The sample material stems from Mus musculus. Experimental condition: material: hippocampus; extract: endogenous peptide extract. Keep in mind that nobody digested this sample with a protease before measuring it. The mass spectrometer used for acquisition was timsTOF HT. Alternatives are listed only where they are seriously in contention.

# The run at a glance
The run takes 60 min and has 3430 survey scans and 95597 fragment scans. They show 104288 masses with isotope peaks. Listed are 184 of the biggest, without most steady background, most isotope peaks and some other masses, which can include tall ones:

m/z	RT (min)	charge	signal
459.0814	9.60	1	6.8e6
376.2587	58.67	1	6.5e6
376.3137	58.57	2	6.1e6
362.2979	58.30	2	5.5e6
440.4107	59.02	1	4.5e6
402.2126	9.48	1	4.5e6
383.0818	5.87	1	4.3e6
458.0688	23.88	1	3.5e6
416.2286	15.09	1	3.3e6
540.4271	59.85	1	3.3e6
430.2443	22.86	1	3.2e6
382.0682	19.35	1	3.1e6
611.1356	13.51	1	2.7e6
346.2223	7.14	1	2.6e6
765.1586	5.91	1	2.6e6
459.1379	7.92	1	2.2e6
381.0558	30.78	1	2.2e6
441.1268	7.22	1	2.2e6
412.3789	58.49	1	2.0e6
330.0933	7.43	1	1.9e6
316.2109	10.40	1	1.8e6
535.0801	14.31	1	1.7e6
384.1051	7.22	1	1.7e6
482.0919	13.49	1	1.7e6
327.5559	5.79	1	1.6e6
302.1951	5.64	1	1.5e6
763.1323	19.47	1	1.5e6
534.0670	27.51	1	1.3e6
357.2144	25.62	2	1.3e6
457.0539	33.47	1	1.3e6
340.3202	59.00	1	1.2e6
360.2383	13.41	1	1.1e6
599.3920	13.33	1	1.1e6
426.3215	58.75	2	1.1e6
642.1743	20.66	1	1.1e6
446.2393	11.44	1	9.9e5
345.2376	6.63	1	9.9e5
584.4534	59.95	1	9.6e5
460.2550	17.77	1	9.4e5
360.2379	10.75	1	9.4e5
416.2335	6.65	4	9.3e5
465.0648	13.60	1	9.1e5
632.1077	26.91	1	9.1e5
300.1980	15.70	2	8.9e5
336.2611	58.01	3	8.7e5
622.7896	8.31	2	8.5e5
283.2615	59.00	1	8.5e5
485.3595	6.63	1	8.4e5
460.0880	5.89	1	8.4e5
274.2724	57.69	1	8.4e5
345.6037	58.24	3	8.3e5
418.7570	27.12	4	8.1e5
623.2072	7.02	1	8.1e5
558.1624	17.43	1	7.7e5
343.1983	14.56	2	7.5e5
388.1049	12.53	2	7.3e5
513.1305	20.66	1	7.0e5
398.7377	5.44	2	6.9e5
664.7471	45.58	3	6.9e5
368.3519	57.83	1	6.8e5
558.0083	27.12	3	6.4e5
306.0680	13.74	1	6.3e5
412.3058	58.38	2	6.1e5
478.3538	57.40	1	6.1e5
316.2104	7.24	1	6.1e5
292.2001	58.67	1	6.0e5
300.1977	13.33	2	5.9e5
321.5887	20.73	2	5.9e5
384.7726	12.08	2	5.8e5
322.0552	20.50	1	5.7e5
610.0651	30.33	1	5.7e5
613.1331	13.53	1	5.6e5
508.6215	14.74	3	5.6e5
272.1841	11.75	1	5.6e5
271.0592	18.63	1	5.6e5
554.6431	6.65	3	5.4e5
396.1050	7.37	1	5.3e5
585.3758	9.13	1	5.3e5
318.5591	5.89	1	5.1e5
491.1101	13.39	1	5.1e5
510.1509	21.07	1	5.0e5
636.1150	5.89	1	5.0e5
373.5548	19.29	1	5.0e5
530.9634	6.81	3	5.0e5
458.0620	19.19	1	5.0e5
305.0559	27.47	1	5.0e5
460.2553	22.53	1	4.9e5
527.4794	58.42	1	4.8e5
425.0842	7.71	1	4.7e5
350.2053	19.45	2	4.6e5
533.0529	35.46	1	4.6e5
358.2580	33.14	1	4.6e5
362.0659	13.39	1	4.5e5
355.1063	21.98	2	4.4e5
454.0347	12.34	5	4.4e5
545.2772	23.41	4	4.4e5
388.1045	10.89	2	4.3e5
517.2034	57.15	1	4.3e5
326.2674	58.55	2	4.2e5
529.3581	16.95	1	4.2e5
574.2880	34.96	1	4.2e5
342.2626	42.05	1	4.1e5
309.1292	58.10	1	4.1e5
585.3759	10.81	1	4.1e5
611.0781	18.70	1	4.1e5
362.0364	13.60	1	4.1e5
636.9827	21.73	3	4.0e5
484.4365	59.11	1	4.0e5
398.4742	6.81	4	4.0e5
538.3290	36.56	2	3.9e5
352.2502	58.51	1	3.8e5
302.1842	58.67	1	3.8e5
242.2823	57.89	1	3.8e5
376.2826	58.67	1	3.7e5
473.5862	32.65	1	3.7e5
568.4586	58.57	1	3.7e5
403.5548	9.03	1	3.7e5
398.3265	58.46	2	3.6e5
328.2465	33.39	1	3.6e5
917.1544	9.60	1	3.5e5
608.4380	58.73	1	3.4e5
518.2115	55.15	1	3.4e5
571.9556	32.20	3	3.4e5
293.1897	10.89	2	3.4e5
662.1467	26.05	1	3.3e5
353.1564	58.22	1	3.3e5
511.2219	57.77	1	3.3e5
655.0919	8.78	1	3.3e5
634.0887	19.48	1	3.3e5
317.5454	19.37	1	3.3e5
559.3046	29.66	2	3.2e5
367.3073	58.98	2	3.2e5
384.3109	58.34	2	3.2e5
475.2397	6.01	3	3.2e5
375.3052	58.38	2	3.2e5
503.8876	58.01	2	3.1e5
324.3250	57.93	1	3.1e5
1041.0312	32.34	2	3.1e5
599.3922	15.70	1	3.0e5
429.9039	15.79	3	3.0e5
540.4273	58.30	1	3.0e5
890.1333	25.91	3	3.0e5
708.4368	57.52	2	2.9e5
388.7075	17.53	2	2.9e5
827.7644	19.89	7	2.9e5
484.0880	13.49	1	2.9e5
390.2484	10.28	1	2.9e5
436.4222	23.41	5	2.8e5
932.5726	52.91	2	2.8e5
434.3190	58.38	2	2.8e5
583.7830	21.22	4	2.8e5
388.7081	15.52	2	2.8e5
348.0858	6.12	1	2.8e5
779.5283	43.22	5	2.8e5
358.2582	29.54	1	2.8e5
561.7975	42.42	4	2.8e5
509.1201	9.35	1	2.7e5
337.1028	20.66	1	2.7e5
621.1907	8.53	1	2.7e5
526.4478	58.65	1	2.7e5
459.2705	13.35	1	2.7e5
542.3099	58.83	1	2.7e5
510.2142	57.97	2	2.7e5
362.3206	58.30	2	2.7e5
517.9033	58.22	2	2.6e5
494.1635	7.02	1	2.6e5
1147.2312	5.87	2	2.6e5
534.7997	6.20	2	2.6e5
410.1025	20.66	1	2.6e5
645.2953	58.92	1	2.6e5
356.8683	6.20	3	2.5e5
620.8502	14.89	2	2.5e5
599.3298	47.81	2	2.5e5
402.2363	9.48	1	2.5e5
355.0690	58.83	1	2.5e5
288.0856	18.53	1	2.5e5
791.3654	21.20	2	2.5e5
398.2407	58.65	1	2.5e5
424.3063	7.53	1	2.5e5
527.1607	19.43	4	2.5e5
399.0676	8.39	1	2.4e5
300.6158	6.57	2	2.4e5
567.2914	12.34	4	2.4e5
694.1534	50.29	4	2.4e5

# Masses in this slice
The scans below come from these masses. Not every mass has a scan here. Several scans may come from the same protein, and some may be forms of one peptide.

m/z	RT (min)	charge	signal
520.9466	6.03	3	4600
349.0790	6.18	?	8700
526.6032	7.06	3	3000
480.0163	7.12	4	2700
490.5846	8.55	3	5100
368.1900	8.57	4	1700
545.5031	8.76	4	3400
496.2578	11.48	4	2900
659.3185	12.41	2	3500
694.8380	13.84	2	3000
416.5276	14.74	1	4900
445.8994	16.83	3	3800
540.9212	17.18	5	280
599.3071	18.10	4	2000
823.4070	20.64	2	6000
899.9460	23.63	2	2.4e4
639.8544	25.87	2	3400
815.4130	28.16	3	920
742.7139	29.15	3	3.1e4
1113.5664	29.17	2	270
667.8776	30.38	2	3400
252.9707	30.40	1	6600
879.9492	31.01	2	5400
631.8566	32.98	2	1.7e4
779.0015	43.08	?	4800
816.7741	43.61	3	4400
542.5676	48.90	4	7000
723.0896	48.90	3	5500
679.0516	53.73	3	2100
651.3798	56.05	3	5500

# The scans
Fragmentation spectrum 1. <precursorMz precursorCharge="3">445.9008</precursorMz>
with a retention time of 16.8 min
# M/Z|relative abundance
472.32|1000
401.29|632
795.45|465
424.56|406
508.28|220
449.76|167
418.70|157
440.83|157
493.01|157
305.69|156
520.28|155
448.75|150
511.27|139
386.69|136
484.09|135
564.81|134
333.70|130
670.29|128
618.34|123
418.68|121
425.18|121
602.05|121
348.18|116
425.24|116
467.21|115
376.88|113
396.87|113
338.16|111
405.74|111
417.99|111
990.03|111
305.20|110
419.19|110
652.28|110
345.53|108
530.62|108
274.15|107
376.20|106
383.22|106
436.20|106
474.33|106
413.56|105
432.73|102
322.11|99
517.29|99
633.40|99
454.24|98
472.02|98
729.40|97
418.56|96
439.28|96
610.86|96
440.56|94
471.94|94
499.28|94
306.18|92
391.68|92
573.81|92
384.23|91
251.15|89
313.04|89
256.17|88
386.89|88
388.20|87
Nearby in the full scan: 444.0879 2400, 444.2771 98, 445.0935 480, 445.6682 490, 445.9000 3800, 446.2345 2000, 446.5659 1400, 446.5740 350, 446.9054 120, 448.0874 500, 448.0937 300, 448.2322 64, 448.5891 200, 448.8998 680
Fragment annotation: none made
Leading candidate: no peptide assigned

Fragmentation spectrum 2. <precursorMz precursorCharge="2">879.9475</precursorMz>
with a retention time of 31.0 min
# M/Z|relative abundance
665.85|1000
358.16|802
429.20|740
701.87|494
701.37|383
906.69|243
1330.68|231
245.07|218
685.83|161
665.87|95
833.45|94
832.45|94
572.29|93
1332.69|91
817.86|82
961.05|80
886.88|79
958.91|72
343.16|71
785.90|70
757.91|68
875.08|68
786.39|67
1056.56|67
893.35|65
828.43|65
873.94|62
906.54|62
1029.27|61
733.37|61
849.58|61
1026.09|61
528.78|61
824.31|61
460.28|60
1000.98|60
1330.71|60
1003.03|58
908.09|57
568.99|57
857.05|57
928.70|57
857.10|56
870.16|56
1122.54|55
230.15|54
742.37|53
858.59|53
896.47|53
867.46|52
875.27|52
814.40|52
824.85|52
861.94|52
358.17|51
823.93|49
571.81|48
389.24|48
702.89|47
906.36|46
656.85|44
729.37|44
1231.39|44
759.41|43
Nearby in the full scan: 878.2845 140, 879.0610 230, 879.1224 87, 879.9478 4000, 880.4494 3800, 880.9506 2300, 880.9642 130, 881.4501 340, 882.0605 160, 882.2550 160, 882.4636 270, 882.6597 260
Fragment annotation:
* 389.24 = y(4)
* 460.28 = y(5) +A
* 832.45 = y(8) +SRE
* 1330.68 = y(14)
* 665.85 = y(14)++
* 701.37 = y(15)++ +A
* 757.91 = y(16)++ +L
* 245.07 = b(2) +DE
* 358.16 = b(3) +L
* 429.20 = b(4) +A
* 685.83 = b(14)++
* 742.37 = b(15)++ +L
* 785.90 = b(16)++ +S
* 814.40 = b(17)++ +G
* 656.85 = y(14)-H2O++
* 733.37 = b(15)-H2O++
* 701.87 = y(15)++ M+1
* 833.45 = y(8) M+1
Leading candidate: DELAPSGTGVSREALSGL (confidence 0.99)
Source protein: Amyloid beta precursor like protein 1 (Aplp1, Q03157)

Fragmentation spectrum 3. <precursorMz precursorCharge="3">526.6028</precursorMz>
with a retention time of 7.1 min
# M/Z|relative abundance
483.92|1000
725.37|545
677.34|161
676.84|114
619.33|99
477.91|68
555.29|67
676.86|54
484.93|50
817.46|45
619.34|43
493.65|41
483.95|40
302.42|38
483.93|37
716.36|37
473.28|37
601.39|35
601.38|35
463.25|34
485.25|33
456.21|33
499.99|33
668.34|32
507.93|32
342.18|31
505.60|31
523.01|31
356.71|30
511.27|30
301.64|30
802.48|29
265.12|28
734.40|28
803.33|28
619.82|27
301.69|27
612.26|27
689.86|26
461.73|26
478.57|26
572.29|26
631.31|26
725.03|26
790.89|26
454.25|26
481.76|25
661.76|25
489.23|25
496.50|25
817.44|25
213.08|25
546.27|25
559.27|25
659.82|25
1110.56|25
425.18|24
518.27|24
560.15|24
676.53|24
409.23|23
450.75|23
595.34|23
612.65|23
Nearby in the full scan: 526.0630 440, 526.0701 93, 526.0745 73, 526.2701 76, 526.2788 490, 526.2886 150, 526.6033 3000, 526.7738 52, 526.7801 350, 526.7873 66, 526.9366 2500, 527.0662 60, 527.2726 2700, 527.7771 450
Fragment annotation:
* 473.28 = y(4)
* 601.38 = y(5) +K
* 817.46 = y(7) +SE
* 409.23 = y(7)++
* 555.29 = y(9)++ +YE
* 619.33 = y(10)++ +K
* 676.84 = y(11)++ +D
* 725.37 = y(12)++ +P
* 483.92 = y(12)+++
* 356.71 = y(6)-H2O++
* 546.27 = y(9)-H2O++
* 668.34 = y(11)-NH3++
* 716.36 = y(12)-H2O++
* 677.34 = y(11)++ M+1
Leading candidate: GAPDKYESEKQRLG (confidence 0.99)
Source protein: Myelin-associated glycoprotein (Mag, P20917)

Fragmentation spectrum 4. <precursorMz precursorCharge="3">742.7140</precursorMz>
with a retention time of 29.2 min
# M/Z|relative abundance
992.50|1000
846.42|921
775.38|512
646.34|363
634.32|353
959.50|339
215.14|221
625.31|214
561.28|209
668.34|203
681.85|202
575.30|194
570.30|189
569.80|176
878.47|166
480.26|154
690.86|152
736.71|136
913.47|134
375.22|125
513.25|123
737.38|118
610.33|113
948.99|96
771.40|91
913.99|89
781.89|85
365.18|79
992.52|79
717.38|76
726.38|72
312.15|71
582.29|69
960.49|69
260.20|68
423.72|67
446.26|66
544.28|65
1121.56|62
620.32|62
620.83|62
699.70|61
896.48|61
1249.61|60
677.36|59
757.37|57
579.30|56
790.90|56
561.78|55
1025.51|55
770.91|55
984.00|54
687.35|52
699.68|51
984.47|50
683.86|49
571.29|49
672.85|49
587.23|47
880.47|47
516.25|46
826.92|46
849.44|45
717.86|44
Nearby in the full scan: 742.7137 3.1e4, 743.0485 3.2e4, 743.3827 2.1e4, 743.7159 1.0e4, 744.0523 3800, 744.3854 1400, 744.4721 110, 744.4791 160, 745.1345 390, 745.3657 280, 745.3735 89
Fragment annotation:
* 260.20 = y(2) +KI
* 375.22 = y(3) +D
* 446.26 = y(4) +A
* 575.30 = y(5) +E
* 646.34 = y(6) +A
* 775.38 = y(7) +E
* 846.42 = y(8) +A
* 423.72 = y(8)++
* 959.50 = y(9) +I
* 480.26 = y(9)++
* 544.28 = y(10)++ +Q
* 770.91 = y(14)++
* 913.47 = y(16)++ +ER
* 948.99 = y(17)++ +A
* 992.50 = y(18)++ +S
* 699.70 = y(19)+++ +L
* 896.48 = b(8)
* 570.30 = b(10)++ +NE
* 634.32 = b(11)++ +Q
* 690.86 = b(12)++ +I
* 726.38 = b(13)++ +A
* 790.90 = b(14)++ +E
* 757.37 = y(7)-H2O
* 984.00 = y(18)-NH3++
* 312.15 = b(3)-H2O
* 668.34 = b(6)-H2O
* 878.47 = b(8)-H2O
* 992.52 = b(9)-H2O
* 1121.56 = b(10)-H2O
* 561.28 = b(10)-H2O++
* 561.78 = b(10)-NH3++
* 1249.61 = b(11)-H2O
* 625.31 = b(11)-H2O++
* 681.85 = b(12)-H2O++
* 717.38 = b(13)-H2O++
* 717.86 = b(13)-NH3++
* 781.89 = b(14)-H2O++
* 215.14 = a(2)
* 736.71 = p-H2O+++
* 582.29 = PLNEQ internal
Leading candidate: ELSAERPLNEQIAEAEADKI (confidence 0.99)
Source protein: Secretogranin-3 (Scg3, P47867)

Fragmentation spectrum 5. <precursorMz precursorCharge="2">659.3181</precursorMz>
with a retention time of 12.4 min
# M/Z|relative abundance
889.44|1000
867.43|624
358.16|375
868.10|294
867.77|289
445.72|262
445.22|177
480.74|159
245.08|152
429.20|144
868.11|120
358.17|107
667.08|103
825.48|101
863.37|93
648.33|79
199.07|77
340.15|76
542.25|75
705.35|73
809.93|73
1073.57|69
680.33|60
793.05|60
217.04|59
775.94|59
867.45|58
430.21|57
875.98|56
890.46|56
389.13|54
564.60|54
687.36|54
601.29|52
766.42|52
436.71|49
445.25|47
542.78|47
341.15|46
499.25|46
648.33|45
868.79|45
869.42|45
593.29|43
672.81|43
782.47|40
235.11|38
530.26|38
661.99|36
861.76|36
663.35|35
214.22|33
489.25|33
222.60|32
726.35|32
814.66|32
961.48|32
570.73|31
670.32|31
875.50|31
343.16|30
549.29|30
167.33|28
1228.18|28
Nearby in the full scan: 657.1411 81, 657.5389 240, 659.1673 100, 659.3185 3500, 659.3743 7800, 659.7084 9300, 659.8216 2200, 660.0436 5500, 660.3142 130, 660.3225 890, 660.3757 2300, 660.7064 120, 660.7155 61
Relative to scan 2, the neutral mass is about 441.26 Da lighter. Recurring here: that scan's b(2), b(3) and b(4). Shifted by that mass, divided by the ion's charge: that scan's y(14) to 889.44 (y(9) here), y(14)++ to 445.22 (y(9)++ here), y(15)++ to 480.74 (y(10)++ here).
Fragment annotation:
* 648.33 = y(6)
* 705.35 = y(7) +G
* 889.44 = y(9) +PS
* 445.22 = y(9)++
* 480.74 = y(10)++ +A
* 1073.57 = y(11) +L
* 245.08 = b(2) +DE
* 358.16 = b(3) +L
* 429.20 = b(4) +A
* 670.32 = b(7) +PSG
* 530.26 = y(5)-NH3
* 436.71 = y(9)-NH3++
* 593.29 = y(12)-NH3++
* 340.15 = b(3)-H2O
* 343.16 = PSGT internal
* 499.25 = PSGTGV internal
Leading candidate: DELAPSGTGVSRE (confidence 0.90)
Source protein: Amyloid beta precursor like protein 1 (Aplp1, Q03157)

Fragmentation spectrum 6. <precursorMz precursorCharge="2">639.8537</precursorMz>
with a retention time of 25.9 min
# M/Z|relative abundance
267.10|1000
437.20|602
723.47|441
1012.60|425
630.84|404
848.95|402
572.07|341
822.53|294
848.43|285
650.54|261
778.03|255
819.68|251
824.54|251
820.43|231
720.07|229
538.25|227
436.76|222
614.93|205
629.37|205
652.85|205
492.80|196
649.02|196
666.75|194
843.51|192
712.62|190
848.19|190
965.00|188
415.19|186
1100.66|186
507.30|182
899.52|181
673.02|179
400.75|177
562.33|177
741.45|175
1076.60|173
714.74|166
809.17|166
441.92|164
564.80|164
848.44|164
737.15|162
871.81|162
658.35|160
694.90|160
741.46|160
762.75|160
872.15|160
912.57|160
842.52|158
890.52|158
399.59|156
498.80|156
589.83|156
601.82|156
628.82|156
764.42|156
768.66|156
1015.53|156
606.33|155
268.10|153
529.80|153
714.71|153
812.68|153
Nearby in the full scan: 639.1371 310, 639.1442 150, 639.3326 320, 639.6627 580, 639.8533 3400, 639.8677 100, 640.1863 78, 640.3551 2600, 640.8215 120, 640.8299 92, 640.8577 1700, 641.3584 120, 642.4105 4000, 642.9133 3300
Fragment annotation:
* 267.10 = y(2) +TM[+15.9949]
* 437.20 = y(4) +GL
* 538.25 = y(5) +T
* 764.42 = y(7) +LI
* 1076.60 = y(10) +SPK
* 741.45 = b(7)
* 899.52 = b(9) +TG
* 1012.60 = b(10) +L
* 529.80 = y(10)-H2O++
* 630.84 = p-H2O++
Leading candidate: TTSPKLITGLTM[+15.9949] (confidence 0.99)
Source protein: NADH-ubiquinone oxidoreductase chain 4 (Mtnd4, P03911)

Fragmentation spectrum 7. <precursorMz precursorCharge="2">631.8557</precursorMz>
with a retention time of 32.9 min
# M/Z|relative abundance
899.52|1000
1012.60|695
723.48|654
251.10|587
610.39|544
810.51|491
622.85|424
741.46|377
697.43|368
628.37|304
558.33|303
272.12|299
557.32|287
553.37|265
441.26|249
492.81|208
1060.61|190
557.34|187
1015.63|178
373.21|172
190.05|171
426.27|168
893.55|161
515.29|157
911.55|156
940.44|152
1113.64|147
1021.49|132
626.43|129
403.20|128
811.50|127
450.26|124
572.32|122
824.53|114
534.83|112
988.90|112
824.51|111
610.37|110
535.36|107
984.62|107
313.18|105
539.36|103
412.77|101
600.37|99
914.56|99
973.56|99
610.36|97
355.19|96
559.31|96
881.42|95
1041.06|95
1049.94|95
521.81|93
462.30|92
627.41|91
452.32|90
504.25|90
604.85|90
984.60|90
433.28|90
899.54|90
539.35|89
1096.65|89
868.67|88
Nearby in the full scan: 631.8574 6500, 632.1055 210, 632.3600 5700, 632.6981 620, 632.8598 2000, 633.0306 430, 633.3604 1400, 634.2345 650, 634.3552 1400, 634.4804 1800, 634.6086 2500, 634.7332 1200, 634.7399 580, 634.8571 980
Against scan 6, this peptide measures about 16.00 Da lighter. The peaks in common include scan 6's b(7), b(9) and b(10). Shifted by that mass: that scan's y(2) to 251.10, y(10) to 1060.61.
Fragment annotation:
* 251.10 = y(2) +TM
* 973.56 = y(9)
* 1060.61 = y(10) +S
* 515.29 = b(5)
* 628.37 = b(6) +L
* 741.46 = b(7) +I
* 899.52 = b(9) +TG
* 450.26 = b(9)++
* 1012.60 = b(10) +L
* 1113.64 = b(11) +T
* 557.32 = b(11)++
* 403.20 = y(4)-H2O
* 504.25 = y(5)-H2O
* 521.81 = y(10)-H2O++
* 572.32 = y(11)-H2O++
* 272.12 = b(3)-H2O
* 610.36 = b(6)-H2O
* 441.26 = b(9)-H2O++
* 600.37 = a(6)
* 622.85 = p-H2O++
* 373.21 = TGLT internal
* 426.27 = SPKL internal
* 452.32 = PKLI internal
* 553.37 = PKLIT internal
* 610.39 = PKLITG internal
Leading candidate: TTSPKLITGLTM (confidence 0.99)
Source protein: NADH-ubiquinone oxidoreductase chain 4 (Mtnd4, P03911)

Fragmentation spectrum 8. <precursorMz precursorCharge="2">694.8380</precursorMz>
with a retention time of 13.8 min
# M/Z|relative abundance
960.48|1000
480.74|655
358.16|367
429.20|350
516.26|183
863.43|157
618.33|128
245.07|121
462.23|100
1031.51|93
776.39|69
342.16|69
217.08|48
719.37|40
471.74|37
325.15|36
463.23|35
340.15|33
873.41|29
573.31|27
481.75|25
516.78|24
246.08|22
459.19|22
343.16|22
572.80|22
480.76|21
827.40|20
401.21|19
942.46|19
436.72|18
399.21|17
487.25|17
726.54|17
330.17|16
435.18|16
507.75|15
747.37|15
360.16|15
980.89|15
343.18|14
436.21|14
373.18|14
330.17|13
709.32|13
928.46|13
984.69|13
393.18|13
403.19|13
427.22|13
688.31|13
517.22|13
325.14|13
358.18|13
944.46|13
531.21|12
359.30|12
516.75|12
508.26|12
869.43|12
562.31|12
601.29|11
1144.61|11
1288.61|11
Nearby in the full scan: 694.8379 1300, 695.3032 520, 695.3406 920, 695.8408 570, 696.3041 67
Against scan 5, this peptide measures about 71.04 Da heavier. Recurring here: that scan's b(2), b(3) and b(4). Shifted by that mass, divided by the ion's charge: that scan's y(6) to 719.37 (y(7) here), y(7) to 776.39 (y(8) here), y(9) to 960.48 (y(10) here), y(9)++ to 480.74 (y(10)++ here), y(10)++ to 516.26 (y(11)++ here).
Fragment annotation:
* 462.23 = y(4)
* 618.33 = y(6) +GV
* 719.37 = y(7) +T
* 776.39 = y(8) +G
* 863.43 = y(9) +S
* 960.48 = y(10) +P
* 480.74 = y(10)++
* 1031.51 = y(11) +A
* 516.26 = y(11)++
* 1144.61 = y(12) +L
* 572.80 = y(12)++
* 245.07 = b(2) +DE
* 358.16 = b(3) +L
* 429.20 = b(4) +A
* 358.18 = y(3)-NH3
* 601.29 = y(6)-NH3
* 942.46 = y(10)-H2O
* 471.74 = y(10)-H2O++
* 507.75 = y(11)-NH3++
* 340.15 = b(3)-H2O
* 217.08 = a(2)
* 330.17 = a(3)
* 343.16 = PSGT internal
Leading candidate: DELAPSGTGVSREA (confidence 0.99)
Source protein: Amyloid beta precursor like protein 1 (Aplp1, Q03157)

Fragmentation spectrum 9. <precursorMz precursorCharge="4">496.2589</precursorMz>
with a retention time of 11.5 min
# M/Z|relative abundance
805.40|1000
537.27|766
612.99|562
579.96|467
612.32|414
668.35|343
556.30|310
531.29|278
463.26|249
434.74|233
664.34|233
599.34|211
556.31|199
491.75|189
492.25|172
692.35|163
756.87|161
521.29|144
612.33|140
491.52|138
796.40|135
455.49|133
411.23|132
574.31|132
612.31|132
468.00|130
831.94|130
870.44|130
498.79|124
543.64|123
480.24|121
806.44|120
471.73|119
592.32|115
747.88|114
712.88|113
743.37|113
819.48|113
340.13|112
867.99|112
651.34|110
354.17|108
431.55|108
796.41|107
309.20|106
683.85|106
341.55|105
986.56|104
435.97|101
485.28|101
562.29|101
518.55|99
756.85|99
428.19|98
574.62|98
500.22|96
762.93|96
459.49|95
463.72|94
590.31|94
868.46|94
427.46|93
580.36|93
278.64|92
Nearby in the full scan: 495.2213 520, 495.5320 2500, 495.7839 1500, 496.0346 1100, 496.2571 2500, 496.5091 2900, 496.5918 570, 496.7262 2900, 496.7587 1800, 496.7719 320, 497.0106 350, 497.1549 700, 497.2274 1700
Fragment annotation:
* 531.29 = y(4)
* 668.35 = y(5) +H
* 868.46 = y(7) +SL
* 434.74 = y(7)++
* 498.79 = y(8)++ +K
* 556.30 = y(9)++ +D
* 692.35 = y(12)++ +GSQ
* 756.87 = y(13)++ +E
* 805.40 = y(14)++ +P
* 537.27 = y(14)+++
* 579.96 = y(15)+++ +K
* 612.32 = y(16)+++ +P
* 743.37 = b(7)
* 574.62 = b(15)+++
* 683.85 = y(12)-NH3++
* 747.88 = y(13)-H2O++
* 796.40 = y(14)-H2O++
* 491.75 = p-H2O++++
* 521.29 = LHNR internal
Leading candidate: FPKPEGSQDKSLHNREL (confidence 0.99)
Source protein: Secretogranin-3 (Scg3, P47867)

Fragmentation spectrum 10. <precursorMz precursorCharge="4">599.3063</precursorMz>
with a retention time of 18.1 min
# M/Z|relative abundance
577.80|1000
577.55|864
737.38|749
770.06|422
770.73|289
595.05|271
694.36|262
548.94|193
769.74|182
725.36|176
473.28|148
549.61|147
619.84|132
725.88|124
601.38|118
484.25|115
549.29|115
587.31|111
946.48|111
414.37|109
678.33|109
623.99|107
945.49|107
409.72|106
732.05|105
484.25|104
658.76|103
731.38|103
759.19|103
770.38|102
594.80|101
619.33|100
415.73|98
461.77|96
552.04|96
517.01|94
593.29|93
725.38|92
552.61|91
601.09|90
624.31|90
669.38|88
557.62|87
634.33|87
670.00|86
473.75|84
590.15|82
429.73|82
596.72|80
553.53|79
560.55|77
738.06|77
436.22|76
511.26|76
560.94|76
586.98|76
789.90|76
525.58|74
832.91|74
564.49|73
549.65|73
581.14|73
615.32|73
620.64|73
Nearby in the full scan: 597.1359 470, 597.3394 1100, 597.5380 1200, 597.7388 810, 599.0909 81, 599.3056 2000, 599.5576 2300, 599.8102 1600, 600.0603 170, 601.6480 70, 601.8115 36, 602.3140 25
Compared with scan 3, this peptide measures about 816.41 Da heavier. The peaks in common include that scan's y(4), y(5), y(10)++ and y(12)++.
Fragment annotation:
* 473.28 = y(4)
* 601.38 = y(5) +K
* 946.48 = y(8) +ESE
* 473.75 = y(8)++
* 619.33 = y(10)++ +KY
* 725.36 = y(12)++ +PD
* 694.36 = y(18)+++
* 737.38 = y(19)+++ +E
* 769.74 = y(20)+++ +P
* 945.49 = b(9)
* 832.91 = b(15)++
* 634.33 = b(12)-H2O++
* 594.80 = p-H2O++++
* 595.05 = p-NH3++++
Leading candidate: SPEFRISGAPDKYESEKQRLG (confidence 0.90)
Source protein: Myelin-associated glycoprotein (Mag, P20917)

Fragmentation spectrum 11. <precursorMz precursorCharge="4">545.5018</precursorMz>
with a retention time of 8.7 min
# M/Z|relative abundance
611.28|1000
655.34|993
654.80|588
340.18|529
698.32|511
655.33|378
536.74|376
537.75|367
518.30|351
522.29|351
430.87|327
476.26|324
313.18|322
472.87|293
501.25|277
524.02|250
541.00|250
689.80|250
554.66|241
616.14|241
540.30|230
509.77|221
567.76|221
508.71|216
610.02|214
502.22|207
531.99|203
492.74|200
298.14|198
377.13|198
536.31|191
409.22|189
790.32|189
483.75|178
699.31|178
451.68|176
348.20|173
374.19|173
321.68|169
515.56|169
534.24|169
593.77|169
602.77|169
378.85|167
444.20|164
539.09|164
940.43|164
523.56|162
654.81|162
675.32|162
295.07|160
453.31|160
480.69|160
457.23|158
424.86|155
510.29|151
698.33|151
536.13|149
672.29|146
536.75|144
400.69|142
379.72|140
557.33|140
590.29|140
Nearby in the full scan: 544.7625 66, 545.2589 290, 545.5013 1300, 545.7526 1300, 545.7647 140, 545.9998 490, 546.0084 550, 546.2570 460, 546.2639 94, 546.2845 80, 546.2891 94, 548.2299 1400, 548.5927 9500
Fragment annotation:
* 567.76 = y(9)++
* 378.85 = y(9)+++
* 611.28 = y(10)++ +S
* 654.80 = y(11)++ +S
* 698.32 = y(12)++ +S
* 340.18 = b(3) +PEI
* 540.30 = b(5) +LS
* 655.33 = b(6) +D
* 501.25 = y(8)-H2O++
* 602.77 = y(10)-NH3++
* 689.80 = y(12)-NH3++
* 522.29 = b(5)-H2O
* 940.43 = b(9)-H2O
* 541.00 = p-H2O++++
Leading candidate: PEILSDESSSDEDEKKNKE (confidence 0.90)
Source protein: Protein DEK (Dek, Q7TNV0)

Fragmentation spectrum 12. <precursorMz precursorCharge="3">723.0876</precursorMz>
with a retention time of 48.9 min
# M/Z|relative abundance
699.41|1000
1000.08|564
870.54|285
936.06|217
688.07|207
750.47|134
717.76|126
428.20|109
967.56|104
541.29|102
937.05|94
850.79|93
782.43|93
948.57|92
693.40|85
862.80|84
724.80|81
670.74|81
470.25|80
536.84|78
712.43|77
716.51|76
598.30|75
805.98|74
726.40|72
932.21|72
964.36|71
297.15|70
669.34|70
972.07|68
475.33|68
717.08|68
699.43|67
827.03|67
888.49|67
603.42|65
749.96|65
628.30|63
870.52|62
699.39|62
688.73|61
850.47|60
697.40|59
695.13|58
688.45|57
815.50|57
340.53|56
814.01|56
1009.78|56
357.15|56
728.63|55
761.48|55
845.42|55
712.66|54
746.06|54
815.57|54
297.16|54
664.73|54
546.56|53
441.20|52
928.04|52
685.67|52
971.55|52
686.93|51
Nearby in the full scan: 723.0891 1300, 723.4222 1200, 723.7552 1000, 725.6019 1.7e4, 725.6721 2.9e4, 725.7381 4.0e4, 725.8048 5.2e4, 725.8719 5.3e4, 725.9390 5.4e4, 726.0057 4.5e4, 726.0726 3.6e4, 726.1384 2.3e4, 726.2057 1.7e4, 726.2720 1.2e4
Fragment annotation:
* 475.33 = y(4)
* 603.42 = y(5) +K
* 716.51 = y(6) +L
* 815.57 = y(7) +V
* 536.84 = y(9)++ +QE
* 749.96 = y(13)++
* 814.01 = y(14)++ +Q
* 870.54 = y(15)++ +L
* 936.06 = y(16)++ +M
* 1000.08 = y(18)++ +GA
* 699.41 = y(19)+++ +P
* 297.15 = b(4)
* 428.20 = b(5) +M
* 541.29 = b(6) +L
* 669.34 = b(7) +Q
* 782.43 = b(8) +I
* 967.56 = b(18)++
* 717.08 = p-H2O+++
* 598.30 = PGAMLQ internal
Leading candidate: APGAMLQIEALQEVLKKLKS (confidence 0.99)
Source protein: Cocaine- and amphetamine-regulated transcript protein (Cartpt, P56388)

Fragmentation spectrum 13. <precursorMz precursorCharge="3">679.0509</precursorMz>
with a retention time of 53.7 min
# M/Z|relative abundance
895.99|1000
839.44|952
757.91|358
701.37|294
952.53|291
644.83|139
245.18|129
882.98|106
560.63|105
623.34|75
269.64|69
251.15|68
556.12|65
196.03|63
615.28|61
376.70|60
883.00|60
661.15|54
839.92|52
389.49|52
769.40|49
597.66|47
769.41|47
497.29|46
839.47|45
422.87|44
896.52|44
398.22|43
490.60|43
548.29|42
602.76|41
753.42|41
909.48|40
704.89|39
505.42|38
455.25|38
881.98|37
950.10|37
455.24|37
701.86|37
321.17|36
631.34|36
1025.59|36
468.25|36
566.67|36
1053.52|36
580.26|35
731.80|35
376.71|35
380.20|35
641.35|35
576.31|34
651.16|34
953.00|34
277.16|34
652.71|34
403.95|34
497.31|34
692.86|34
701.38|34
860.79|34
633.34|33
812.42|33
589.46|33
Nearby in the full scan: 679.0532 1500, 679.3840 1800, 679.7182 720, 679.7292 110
Fragment annotation:
* 245.18 = y(2) +LL
* 251.15 = b(2) +HL
* 398.22 = b(3) +F
* 497.29 = b(4) +V
* 641.35 = b(6) +GS
* 321.17 = b(6)++
* 769.40 = b(7) +Q
* 576.31 = b(11)++
* 644.83 = b(12)++ +H
* 701.37 = b(13)++ +I
* 757.91 = b(14)++ +L
* 839.44 = b(15)++ +Y
* 895.99 = b(16)++ +L
* 952.53 = b(17)++ +L
* 623.34 = b(6)-H2O
* 376.70 = b(7)-NH3++
* 692.86 = b(13)-NH3++
* 277.16 = LY internal
* 633.34 = PGEVHI internal
Leading candidate: HLFVGSQPGEVHILYLLL (confidence 0.99)
Source protein: SH2 domain-containing protein 5 (Sh2d5, Q8JZW5)

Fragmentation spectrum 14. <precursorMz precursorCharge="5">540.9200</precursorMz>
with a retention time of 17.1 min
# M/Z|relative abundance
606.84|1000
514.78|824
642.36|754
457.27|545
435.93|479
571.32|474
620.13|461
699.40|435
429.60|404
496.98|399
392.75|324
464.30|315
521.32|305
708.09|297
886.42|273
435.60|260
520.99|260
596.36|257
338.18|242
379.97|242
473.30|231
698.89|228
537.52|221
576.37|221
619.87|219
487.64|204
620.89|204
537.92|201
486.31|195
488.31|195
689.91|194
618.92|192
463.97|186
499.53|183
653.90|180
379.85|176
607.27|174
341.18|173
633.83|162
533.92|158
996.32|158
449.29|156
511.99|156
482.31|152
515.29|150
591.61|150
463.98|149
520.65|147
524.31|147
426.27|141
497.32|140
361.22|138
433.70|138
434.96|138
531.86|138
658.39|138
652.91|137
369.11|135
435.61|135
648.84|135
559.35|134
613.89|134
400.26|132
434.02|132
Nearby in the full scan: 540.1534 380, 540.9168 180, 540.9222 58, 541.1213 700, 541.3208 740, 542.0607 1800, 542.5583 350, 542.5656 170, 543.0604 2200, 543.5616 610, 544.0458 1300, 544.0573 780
Fragment annotation:
* 400.26 = y(3) +PKR
* 392.75 = y(6)++ +IDR
* 457.27 = y(7)++ +E
* 514.78 = y(8)++ +D
* 571.32 = y(9)++ +I
* 606.84 = y(10)++ +A
* 642.36 = y(11)++ +A
* 698.89 = y(12)++ +L
* 338.18 = b(3) +SHI
* 596.36 = b(10)++
* 652.91 = b(11)++ +L
* 435.60 = b(11)+++
* 473.30 = b(12)+++ +L
* 496.98 = b(13)+++ +A
* 520.65 = b(14)+++ +A
* 633.83 = y(11)-NH3++
* 537.52 = p-NH3^5
* 520.99 = b(14)+++ M+1
* 521.32 = b(14)+++ M+2
Leading candidate: SHINKKARQKLLAAIDEIDRPKR (confidence 0.90)
Source protein: Syndetin (Vps50, Q8CI71)

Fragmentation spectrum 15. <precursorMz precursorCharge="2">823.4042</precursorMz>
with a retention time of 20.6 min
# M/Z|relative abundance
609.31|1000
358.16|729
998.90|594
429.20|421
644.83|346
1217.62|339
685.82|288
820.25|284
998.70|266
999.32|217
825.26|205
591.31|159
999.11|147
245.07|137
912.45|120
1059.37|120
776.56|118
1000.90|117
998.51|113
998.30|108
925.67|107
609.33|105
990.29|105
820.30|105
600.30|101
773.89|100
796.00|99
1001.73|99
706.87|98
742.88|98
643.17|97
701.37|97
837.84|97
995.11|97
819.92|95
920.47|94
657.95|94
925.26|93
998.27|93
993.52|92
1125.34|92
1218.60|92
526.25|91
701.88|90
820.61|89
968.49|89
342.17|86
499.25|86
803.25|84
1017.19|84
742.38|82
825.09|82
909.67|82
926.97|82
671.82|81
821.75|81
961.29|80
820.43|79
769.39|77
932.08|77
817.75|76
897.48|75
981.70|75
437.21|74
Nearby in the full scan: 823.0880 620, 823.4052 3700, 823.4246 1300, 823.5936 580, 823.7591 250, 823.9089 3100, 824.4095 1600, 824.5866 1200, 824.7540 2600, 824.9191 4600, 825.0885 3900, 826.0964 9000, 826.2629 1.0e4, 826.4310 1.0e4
Compared with scan 2, the neutral mass is about 113.09 Da lighter. Recurring here: that scan's b(2), b(3), b(4), b(14)++ and b(15)++. Shifted by that mass, divided by the ion's charge: scan 2's y(14) to 1217.62 (y(13) here), y(14)++ to 609.31 (y(13)++ here), y(15)++ to 644.83 (y(14)++ here), y(16)++ to 701.37 (y(15)++ here).
Fragment annotation:
* 1217.62 = y(13)
* 609.31 = y(13)++
* 644.83 = y(14)++ +A
* 701.37 = y(15)++ +L
* 245.07 = b(2) +DE
* 358.16 = b(3) +L
* 429.20 = b(4) +A
* 526.25 = b(5) +P
* 685.82 = b(14)++
* 742.38 = b(15)++ +L
* 600.30 = y(13)-H2O++
* 499.25 = PSGTGV internal
* 742.88 = b(15)++ M+1
Leading candidate: DELAPSGTGVSREALSG (confidence 0.90)
Source protein: Amyloid beta precursor like protein 1 (Aplp1, Q03157)

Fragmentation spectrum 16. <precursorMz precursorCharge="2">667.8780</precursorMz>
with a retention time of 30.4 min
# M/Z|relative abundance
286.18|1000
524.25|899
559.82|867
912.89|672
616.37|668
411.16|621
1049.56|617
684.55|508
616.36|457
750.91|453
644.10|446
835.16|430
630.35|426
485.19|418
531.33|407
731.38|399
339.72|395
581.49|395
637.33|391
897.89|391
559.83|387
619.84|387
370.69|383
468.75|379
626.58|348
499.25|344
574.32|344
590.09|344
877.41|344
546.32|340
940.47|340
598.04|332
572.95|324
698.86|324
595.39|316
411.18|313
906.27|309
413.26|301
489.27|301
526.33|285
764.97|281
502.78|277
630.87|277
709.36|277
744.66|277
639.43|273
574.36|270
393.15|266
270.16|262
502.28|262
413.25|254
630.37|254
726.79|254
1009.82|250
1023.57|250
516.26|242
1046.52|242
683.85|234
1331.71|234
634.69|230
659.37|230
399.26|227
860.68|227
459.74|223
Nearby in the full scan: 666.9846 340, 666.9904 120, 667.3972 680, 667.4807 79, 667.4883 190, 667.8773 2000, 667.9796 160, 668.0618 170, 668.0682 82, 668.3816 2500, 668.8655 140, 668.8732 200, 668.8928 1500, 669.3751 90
Fragment annotation:
* 286.18 = y(3) +PLG
* 399.26 = y(4) +L
* 531.33 = y(10)++
* 411.16 = b(4)
* 524.25 = b(5) +L
* 637.33 = b(6) +L
* 468.75 = b(9)++ +NKG
* 1049.56 = b(10) +L
* 630.35 = b(12)++ +PL
* 393.15 = b(4)-H2O
* 459.74 = b(9)-H2O++
* 659.37 = p-NH3++
Leading candidate: [+42.0106]-GSSHLLNKGLPLG (confidence 0.99)
Source protein: C-terminal-binding protein 1 (Ctbp1, O88712)

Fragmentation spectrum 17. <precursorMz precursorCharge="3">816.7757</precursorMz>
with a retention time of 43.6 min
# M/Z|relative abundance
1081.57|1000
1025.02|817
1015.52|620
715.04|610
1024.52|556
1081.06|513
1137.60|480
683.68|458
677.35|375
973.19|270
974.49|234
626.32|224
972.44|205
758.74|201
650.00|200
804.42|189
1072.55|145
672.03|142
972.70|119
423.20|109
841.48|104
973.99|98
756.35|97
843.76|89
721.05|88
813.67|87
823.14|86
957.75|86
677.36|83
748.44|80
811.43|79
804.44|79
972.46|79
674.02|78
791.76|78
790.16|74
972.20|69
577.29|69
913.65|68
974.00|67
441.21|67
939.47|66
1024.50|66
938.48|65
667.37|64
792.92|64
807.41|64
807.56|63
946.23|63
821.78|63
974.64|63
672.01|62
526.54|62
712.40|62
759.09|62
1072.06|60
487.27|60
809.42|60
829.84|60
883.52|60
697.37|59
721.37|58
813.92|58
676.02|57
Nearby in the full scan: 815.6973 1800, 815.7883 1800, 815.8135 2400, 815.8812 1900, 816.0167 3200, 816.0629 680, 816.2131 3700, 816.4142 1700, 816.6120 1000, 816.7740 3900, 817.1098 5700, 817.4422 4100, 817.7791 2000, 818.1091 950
Fragment annotation:
* 841.48 = y(9)
* 756.35 = b(6)
* 626.32 = b(11)++
* 804.42 = b(14)++ +KDI
* 938.48 = b(17)++ +PNG
* 974.00 = b(18)++ +A
* 1024.52 = b(19)++ +T
* 1081.06 = b(20)++ +L
* 1137.60 = b(21)++ +L
* 1015.52 = b(19)-H2O++
* 1072.06 = b(20)-H2O++
* 1072.55 = b(20)-NH3++
* 1025.02 = b(19)++ M+1
* 1081.57 = b(20)++ M+1
Leading candidate: TKFYTDPVEAVKDIPNGATLLVG (confidence 0.90)
Source protein: Succinyl-CoA:3-ketoacid coenzyme A transferase 1, mitochondrial (Oxct1, Q9D0K2)

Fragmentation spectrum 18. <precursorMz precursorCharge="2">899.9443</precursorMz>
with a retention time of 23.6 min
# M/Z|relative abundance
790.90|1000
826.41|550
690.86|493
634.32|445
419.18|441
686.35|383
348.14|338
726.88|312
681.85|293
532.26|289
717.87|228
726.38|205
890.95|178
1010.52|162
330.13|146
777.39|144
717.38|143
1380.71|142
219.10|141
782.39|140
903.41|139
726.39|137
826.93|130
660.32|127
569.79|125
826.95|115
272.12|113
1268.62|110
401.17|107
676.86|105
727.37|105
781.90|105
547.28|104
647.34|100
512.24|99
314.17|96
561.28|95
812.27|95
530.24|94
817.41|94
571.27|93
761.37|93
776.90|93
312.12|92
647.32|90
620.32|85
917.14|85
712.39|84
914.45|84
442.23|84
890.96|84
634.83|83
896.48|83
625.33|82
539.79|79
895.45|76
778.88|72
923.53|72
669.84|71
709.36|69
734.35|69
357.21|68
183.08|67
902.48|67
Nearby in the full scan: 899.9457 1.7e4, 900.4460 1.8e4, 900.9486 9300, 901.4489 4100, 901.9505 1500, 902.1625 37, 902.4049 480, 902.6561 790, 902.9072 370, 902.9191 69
Against scan 4, the neutral mass is about 427.25 Da lighter. The peaks in common include scan 4's b(8), b(11)++, b(12)++, b(13)++ and b(14)++. Shifted by that mass, divided by the ion's charge: scan 4's y(6) to 219.10 (y(2) here), y(7) to 348.14 (y(3) here), y(8) to 419.18 (y(4) here), y(9) to 532.26 (y(5) here), y(18)++ to 778.88 (y(14)++ here).
Fragment annotation:
* 219.10 = y(2) +AE
* 348.14 = y(3) +E
* 419.18 = y(4) +A
* 532.26 = y(5) +I
* 660.32 = y(6) +Q
* 903.41 = y(8) +NE
* 778.88 = y(14)++
* 530.24 = b(5)
* 686.35 = b(6) +R
* 896.48 = b(8) +PL
* 1010.52 = b(9) +N
* 634.32 = b(11)++ +EQ
* 1380.71 = b(12) +I
* 690.86 = b(12)++
* 726.38 = b(13)++ +A
* 790.90 = b(14)++ +E
* 826.41 = b(15)++ +A
* 330.13 = y(3)-H2O
* 401.17 = y(4)-H2O
* 512.24 = b(5)-H2O
* 561.28 = b(10)-H2O++
* 681.85 = b(12)-H2O++
* 717.38 = b(13)-H2O++
* 717.87 = b(13)-NH3++
* 781.90 = b(14)-H2O++
* 782.39 = b(14)-NH3++
* 817.41 = b(15)-H2O++
* 890.95 = p-H2O++
* 314.17 = IAE internal
* 442.23 = EQIA internal
* 726.88 = b(13)++ M+1
Leading candidate: ELSAERPLNEQIAEAE (confidence 0.99)
Source protein: Secretogranin-3 (Scg3, P47867)

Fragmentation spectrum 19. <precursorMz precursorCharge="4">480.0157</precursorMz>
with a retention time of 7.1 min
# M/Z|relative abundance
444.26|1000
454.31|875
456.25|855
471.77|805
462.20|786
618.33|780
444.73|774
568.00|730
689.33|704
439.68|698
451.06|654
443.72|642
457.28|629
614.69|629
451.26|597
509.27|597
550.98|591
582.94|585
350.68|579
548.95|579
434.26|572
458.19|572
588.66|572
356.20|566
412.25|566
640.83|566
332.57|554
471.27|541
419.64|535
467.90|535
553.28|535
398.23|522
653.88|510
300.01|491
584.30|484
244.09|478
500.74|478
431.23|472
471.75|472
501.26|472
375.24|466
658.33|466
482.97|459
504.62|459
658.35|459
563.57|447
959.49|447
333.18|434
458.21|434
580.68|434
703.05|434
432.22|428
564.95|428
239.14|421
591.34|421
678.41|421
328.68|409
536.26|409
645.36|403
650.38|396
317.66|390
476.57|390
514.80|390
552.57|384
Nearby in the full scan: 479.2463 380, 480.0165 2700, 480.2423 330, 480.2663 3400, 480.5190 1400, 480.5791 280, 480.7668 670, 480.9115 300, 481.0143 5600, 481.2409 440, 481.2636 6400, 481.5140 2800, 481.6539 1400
Fragment annotation:
* 553.28 = y(9)++
* 454.31 = b(4)
* 471.27 = b(8)++
* 959.49 = y(8)-NH3
* 398.23 = b(7)-NH3++
Leading candidate: LRAITEKETVEKERQS (confidence 0.60)
Source protein: Secretogranin-3 (Scg3, P47867), if the peptide is right

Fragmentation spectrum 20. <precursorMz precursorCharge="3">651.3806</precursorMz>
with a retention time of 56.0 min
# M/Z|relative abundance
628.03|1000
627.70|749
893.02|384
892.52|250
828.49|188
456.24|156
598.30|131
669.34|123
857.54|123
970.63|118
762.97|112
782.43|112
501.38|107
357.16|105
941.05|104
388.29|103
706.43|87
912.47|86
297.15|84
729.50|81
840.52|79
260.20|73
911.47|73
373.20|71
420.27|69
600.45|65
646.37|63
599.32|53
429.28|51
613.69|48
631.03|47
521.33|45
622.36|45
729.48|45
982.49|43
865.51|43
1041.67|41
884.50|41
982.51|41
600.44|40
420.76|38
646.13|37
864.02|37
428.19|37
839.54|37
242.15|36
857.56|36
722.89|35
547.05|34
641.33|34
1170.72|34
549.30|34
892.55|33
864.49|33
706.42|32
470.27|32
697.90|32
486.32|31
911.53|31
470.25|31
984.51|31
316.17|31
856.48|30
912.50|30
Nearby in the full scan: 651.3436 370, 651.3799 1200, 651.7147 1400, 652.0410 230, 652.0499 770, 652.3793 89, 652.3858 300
Compared with scan 12, this peptide measures about 215.12 Da lighter. Shared peaks include that scan's b(4), b(5), b(7) and b(8). Shifted by that mass, divided by the ion's charge: scan 12's y(4) to 260.20 (y(2) here), y(5) to 388.29 (y(3) here), y(6) to 501.38 (y(4) here), y(7) to 600.45 (y(5) here), y(9)++ to 429.28 (y(7)++ here).
Fragment annotation:
* 260.20 = y(2) +KL
* 388.29 = y(3) +K
* 501.38 = y(4) +L
* 600.45 = y(5) +V
* 729.48 = y(6) +E
* 857.54 = y(7) +Q
* 429.28 = y(7)++
* 970.63 = y(8) +L
* 1041.67 = y(9) +A
* 521.33 = y(9)++
* 1170.72 = y(10) +E
* 706.43 = y(12)++ +QI
* 762.97 = y(13)++ +L
* 828.49 = y(14)++ +M
* 864.02 = y(15)++ +A
* 892.52 = y(16)++ +G
* 941.05 = y(17)++ +P
* 627.70 = y(17)+++
* 297.15 = b(4)
* 428.19 = b(5) +M
* 669.34 = b(7) +LQ
* 782.43 = b(8) +I
* 911.47 = b(9) +E
* 982.51 = b(10) +A
* 839.54 = y(7)-H2O
* 840.52 = y(7)-NH3
* 420.27 = y(7)-H2O++
* 420.76 = y(7)-NH3++
* 316.17 = AML internal
* 357.16 = PGAM internal
* 470.25 = PGAML internal
* 598.30 = PGAMLQ internal
* 628.03 = y(17)+++ M+1
* 893.02 = y(16)++ M+1
Leading candidate: APGAMLQIEALQEVLKKL (confidence 0.99)
Source protein: Cocaine- and amphetamine-regulated transcript protein (Cartpt, P56388)

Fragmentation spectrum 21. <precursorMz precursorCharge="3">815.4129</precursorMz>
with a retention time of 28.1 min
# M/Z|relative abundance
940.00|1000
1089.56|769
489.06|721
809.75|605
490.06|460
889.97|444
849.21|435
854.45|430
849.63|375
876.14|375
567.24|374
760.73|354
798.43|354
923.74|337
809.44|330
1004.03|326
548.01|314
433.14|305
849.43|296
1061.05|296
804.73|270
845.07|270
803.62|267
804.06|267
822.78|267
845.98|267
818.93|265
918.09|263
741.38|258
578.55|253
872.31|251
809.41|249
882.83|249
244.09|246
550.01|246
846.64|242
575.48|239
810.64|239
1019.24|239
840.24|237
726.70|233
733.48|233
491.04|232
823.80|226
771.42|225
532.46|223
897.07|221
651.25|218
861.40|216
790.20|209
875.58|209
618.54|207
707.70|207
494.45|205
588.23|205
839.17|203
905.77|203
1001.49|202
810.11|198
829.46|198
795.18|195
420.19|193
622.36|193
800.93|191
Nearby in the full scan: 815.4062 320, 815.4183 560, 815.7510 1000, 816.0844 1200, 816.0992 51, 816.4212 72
Fragment annotation:
* 567.24 = y(5)
* 588.23 = b(5)
* 818.93 = b(15)++
* 854.45 = b(16)++ +A
* 889.97 = b(17)++ +A
* 1061.05 = b(20)++ +VQD
* 1089.56 = b(21)++ +G
* 809.41 = p-H2O+++
* 809.75 = p-NH3+++
Leading candidate: TENQDGKIPEKVTPVAAVQDGFT (confidence 0.90)
Source protein: Secretogranin-3 (Scg3, P47867)

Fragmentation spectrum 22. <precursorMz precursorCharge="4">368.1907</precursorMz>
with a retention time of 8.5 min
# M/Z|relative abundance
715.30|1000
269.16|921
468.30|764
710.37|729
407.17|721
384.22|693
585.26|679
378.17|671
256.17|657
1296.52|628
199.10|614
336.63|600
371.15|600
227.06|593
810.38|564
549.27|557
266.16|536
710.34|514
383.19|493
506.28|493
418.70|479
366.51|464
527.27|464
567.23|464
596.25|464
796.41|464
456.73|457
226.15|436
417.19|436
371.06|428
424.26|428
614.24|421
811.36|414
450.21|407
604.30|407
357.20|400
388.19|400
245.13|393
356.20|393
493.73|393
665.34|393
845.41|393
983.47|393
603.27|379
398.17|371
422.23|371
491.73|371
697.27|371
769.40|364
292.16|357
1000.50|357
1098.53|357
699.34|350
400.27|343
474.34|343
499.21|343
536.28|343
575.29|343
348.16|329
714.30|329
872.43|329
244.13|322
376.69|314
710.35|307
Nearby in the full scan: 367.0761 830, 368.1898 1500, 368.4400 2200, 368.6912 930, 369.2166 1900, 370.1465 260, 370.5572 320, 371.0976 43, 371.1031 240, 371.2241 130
Fragment annotation:
* 269.16 = y(2) +LH
* 356.20 = y(3) +S
* 549.27 = y(10)++
* 366.51 = y(10)+++
* 245.13 = b(2) +FP
* 493.73 = b(9)++
* 710.35 = y(6)-NH3
* 796.41 = y(7)-H2O
* 491.73 = y(9)-H2O++
* 604.30 = y(11)-H2O++
Leading candidate: FPKPEGSQDKSLH (confidence 0.90)
Source protein: Secretogranin-3 (Scg3, P47867)

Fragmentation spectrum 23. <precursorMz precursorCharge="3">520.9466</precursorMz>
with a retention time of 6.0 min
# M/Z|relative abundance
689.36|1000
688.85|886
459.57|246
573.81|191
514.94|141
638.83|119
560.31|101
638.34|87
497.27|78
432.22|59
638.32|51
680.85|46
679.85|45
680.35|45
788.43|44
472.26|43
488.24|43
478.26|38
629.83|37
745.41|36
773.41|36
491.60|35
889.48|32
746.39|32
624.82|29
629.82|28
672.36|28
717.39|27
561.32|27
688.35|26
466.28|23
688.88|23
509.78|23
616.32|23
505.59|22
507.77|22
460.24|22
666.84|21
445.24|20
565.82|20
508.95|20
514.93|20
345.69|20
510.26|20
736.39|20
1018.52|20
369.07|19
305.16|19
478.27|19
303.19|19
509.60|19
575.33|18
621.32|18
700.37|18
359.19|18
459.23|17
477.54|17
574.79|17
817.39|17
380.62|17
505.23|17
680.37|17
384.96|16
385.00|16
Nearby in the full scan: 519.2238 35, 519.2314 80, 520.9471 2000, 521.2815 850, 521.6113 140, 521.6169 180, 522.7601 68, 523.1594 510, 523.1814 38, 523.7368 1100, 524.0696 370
Fragment annotation:
* 432.22 = y(3) +ERQ
* 560.31 = y(4) +K
* 689.36 = y(5) +E
* 788.43 = y(6) +V
* 889.48 = y(7) +T
* 445.24 = y(7)++
* 1018.52 = y(8) +E
* 573.81 = y(9)++ +K
* 638.34 = y(10)++ +E
* 688.85 = y(11)++ +T
* 459.57 = y(11)+++
* 745.41 = y(12)++ +I
* 497.27 = y(12)+++
* 672.36 = b(6)
* 773.41 = b(7) +T
* 629.83 = b(11)++
* 629.82 = y(10)-NH3++
* 679.85 = y(11)-H2O++
* 680.35 = y(11)-NH3++
* 736.39 = y(12)-H2O++
* 621.32 = b(11)-NH3++
* 514.94 = p-H2O+++
* 359.19 = TEK internal
* 488.24 = TEKE internal
* 638.83 = y(10)++ M+1
* 680.85 = y(11)-NH3++ M+1
Leading candidate: AITEKETVEKERQ (confidence 0.99)
Source protein: Secretogranin-3 (Scg3, P47867)

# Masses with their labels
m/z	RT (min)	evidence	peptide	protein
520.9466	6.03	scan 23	AITEKETVEKERQ	Scg3
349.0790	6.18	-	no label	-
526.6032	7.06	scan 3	GAPDKYESEKQRLG	Mag
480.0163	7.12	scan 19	LRAITEKETVEKERQS (uncertain)	Scg3, if the peptide is right
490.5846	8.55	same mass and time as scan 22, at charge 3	FPKPEGSQDKSLH	Scg3
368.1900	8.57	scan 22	FPKPEGSQDKSLH	Scg3
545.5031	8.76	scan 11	PEILSDESSSDEDEKKNKE	Dek
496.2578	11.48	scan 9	FPKPEGSQDKSLHNREL	Scg3
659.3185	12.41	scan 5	DELAPSGTGVSRE	Aplp1
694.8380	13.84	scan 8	DELAPSGTGVSREA	Aplp1
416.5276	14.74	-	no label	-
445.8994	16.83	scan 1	no label	-
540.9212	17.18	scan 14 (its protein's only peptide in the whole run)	SHINKKARQKLLAAIDEIDRPKR	Vps50 (rests on one peptide)
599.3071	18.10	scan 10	SPEFRISGAPDKYESEKQRLG	Mag
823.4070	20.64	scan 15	DELAPSGTGVSREALSG	Aplp1
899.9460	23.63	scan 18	ELSAERPLNEQIAEAE	Scg3
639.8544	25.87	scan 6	TTSPKLITGLTM[+15.9949]	Mtnd4
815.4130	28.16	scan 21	TENQDGKIPEKVTPVAAVQDGFT	Scg3
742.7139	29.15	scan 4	ELSAERPLNEQIAEAEADKI	Scg3
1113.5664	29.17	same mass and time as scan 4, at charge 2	ELSAERPLNEQIAEAEADKI	Scg3
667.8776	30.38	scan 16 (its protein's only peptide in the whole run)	[+42.0106]-GSSHLLNKGLPLG	Ctbp1 (rests on one peptide)
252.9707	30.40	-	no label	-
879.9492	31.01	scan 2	DELAPSGTGVSREALSGL	Aplp1
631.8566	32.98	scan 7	TTSPKLITGLTM	Mtnd4
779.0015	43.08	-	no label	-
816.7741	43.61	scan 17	TKFYTDPVEAVKDIPNGATLLVG	Oxct1
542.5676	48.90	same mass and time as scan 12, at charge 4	APGAMLQIEALQEVLKKLKS	Cartpt
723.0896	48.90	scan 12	APGAMLQIEALQEVLKKLKS	Cartpt
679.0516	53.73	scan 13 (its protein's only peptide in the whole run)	HLFVGSQPGEVHILYLLL	Sh2d5 (rests on one peptide)
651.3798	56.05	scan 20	APGAMLQIEALQEVLKKL	Cartpt

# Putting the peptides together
- Scans 2, 5, 8 and 15: 4 peptides of Amyloid beta precursor like protein 1 (Aplp1, Q03157). These scans cover residues 572-589 of its 654 residues.
- Scans 3 and 10: 2 peptides of Myelin-associated glycoprotein (Mag, P20917). These scans cover residues 559-579 of its 627 residues.
- Scans 4, 9, 18, 21, 22 and 23: 6 peptides of Secretogranin-3 (Scg3, P47867). These scans cover residues 23-57, 83-95 and 222-244 of its 471 residues. Scan 19 may belong here too.
- Scans 12 and 20: 2 peptides of Cocaine- and amphetamine-regulated transcript protein (Cartpt, P56388). These scans cover residues 60-79 of its 129 residues.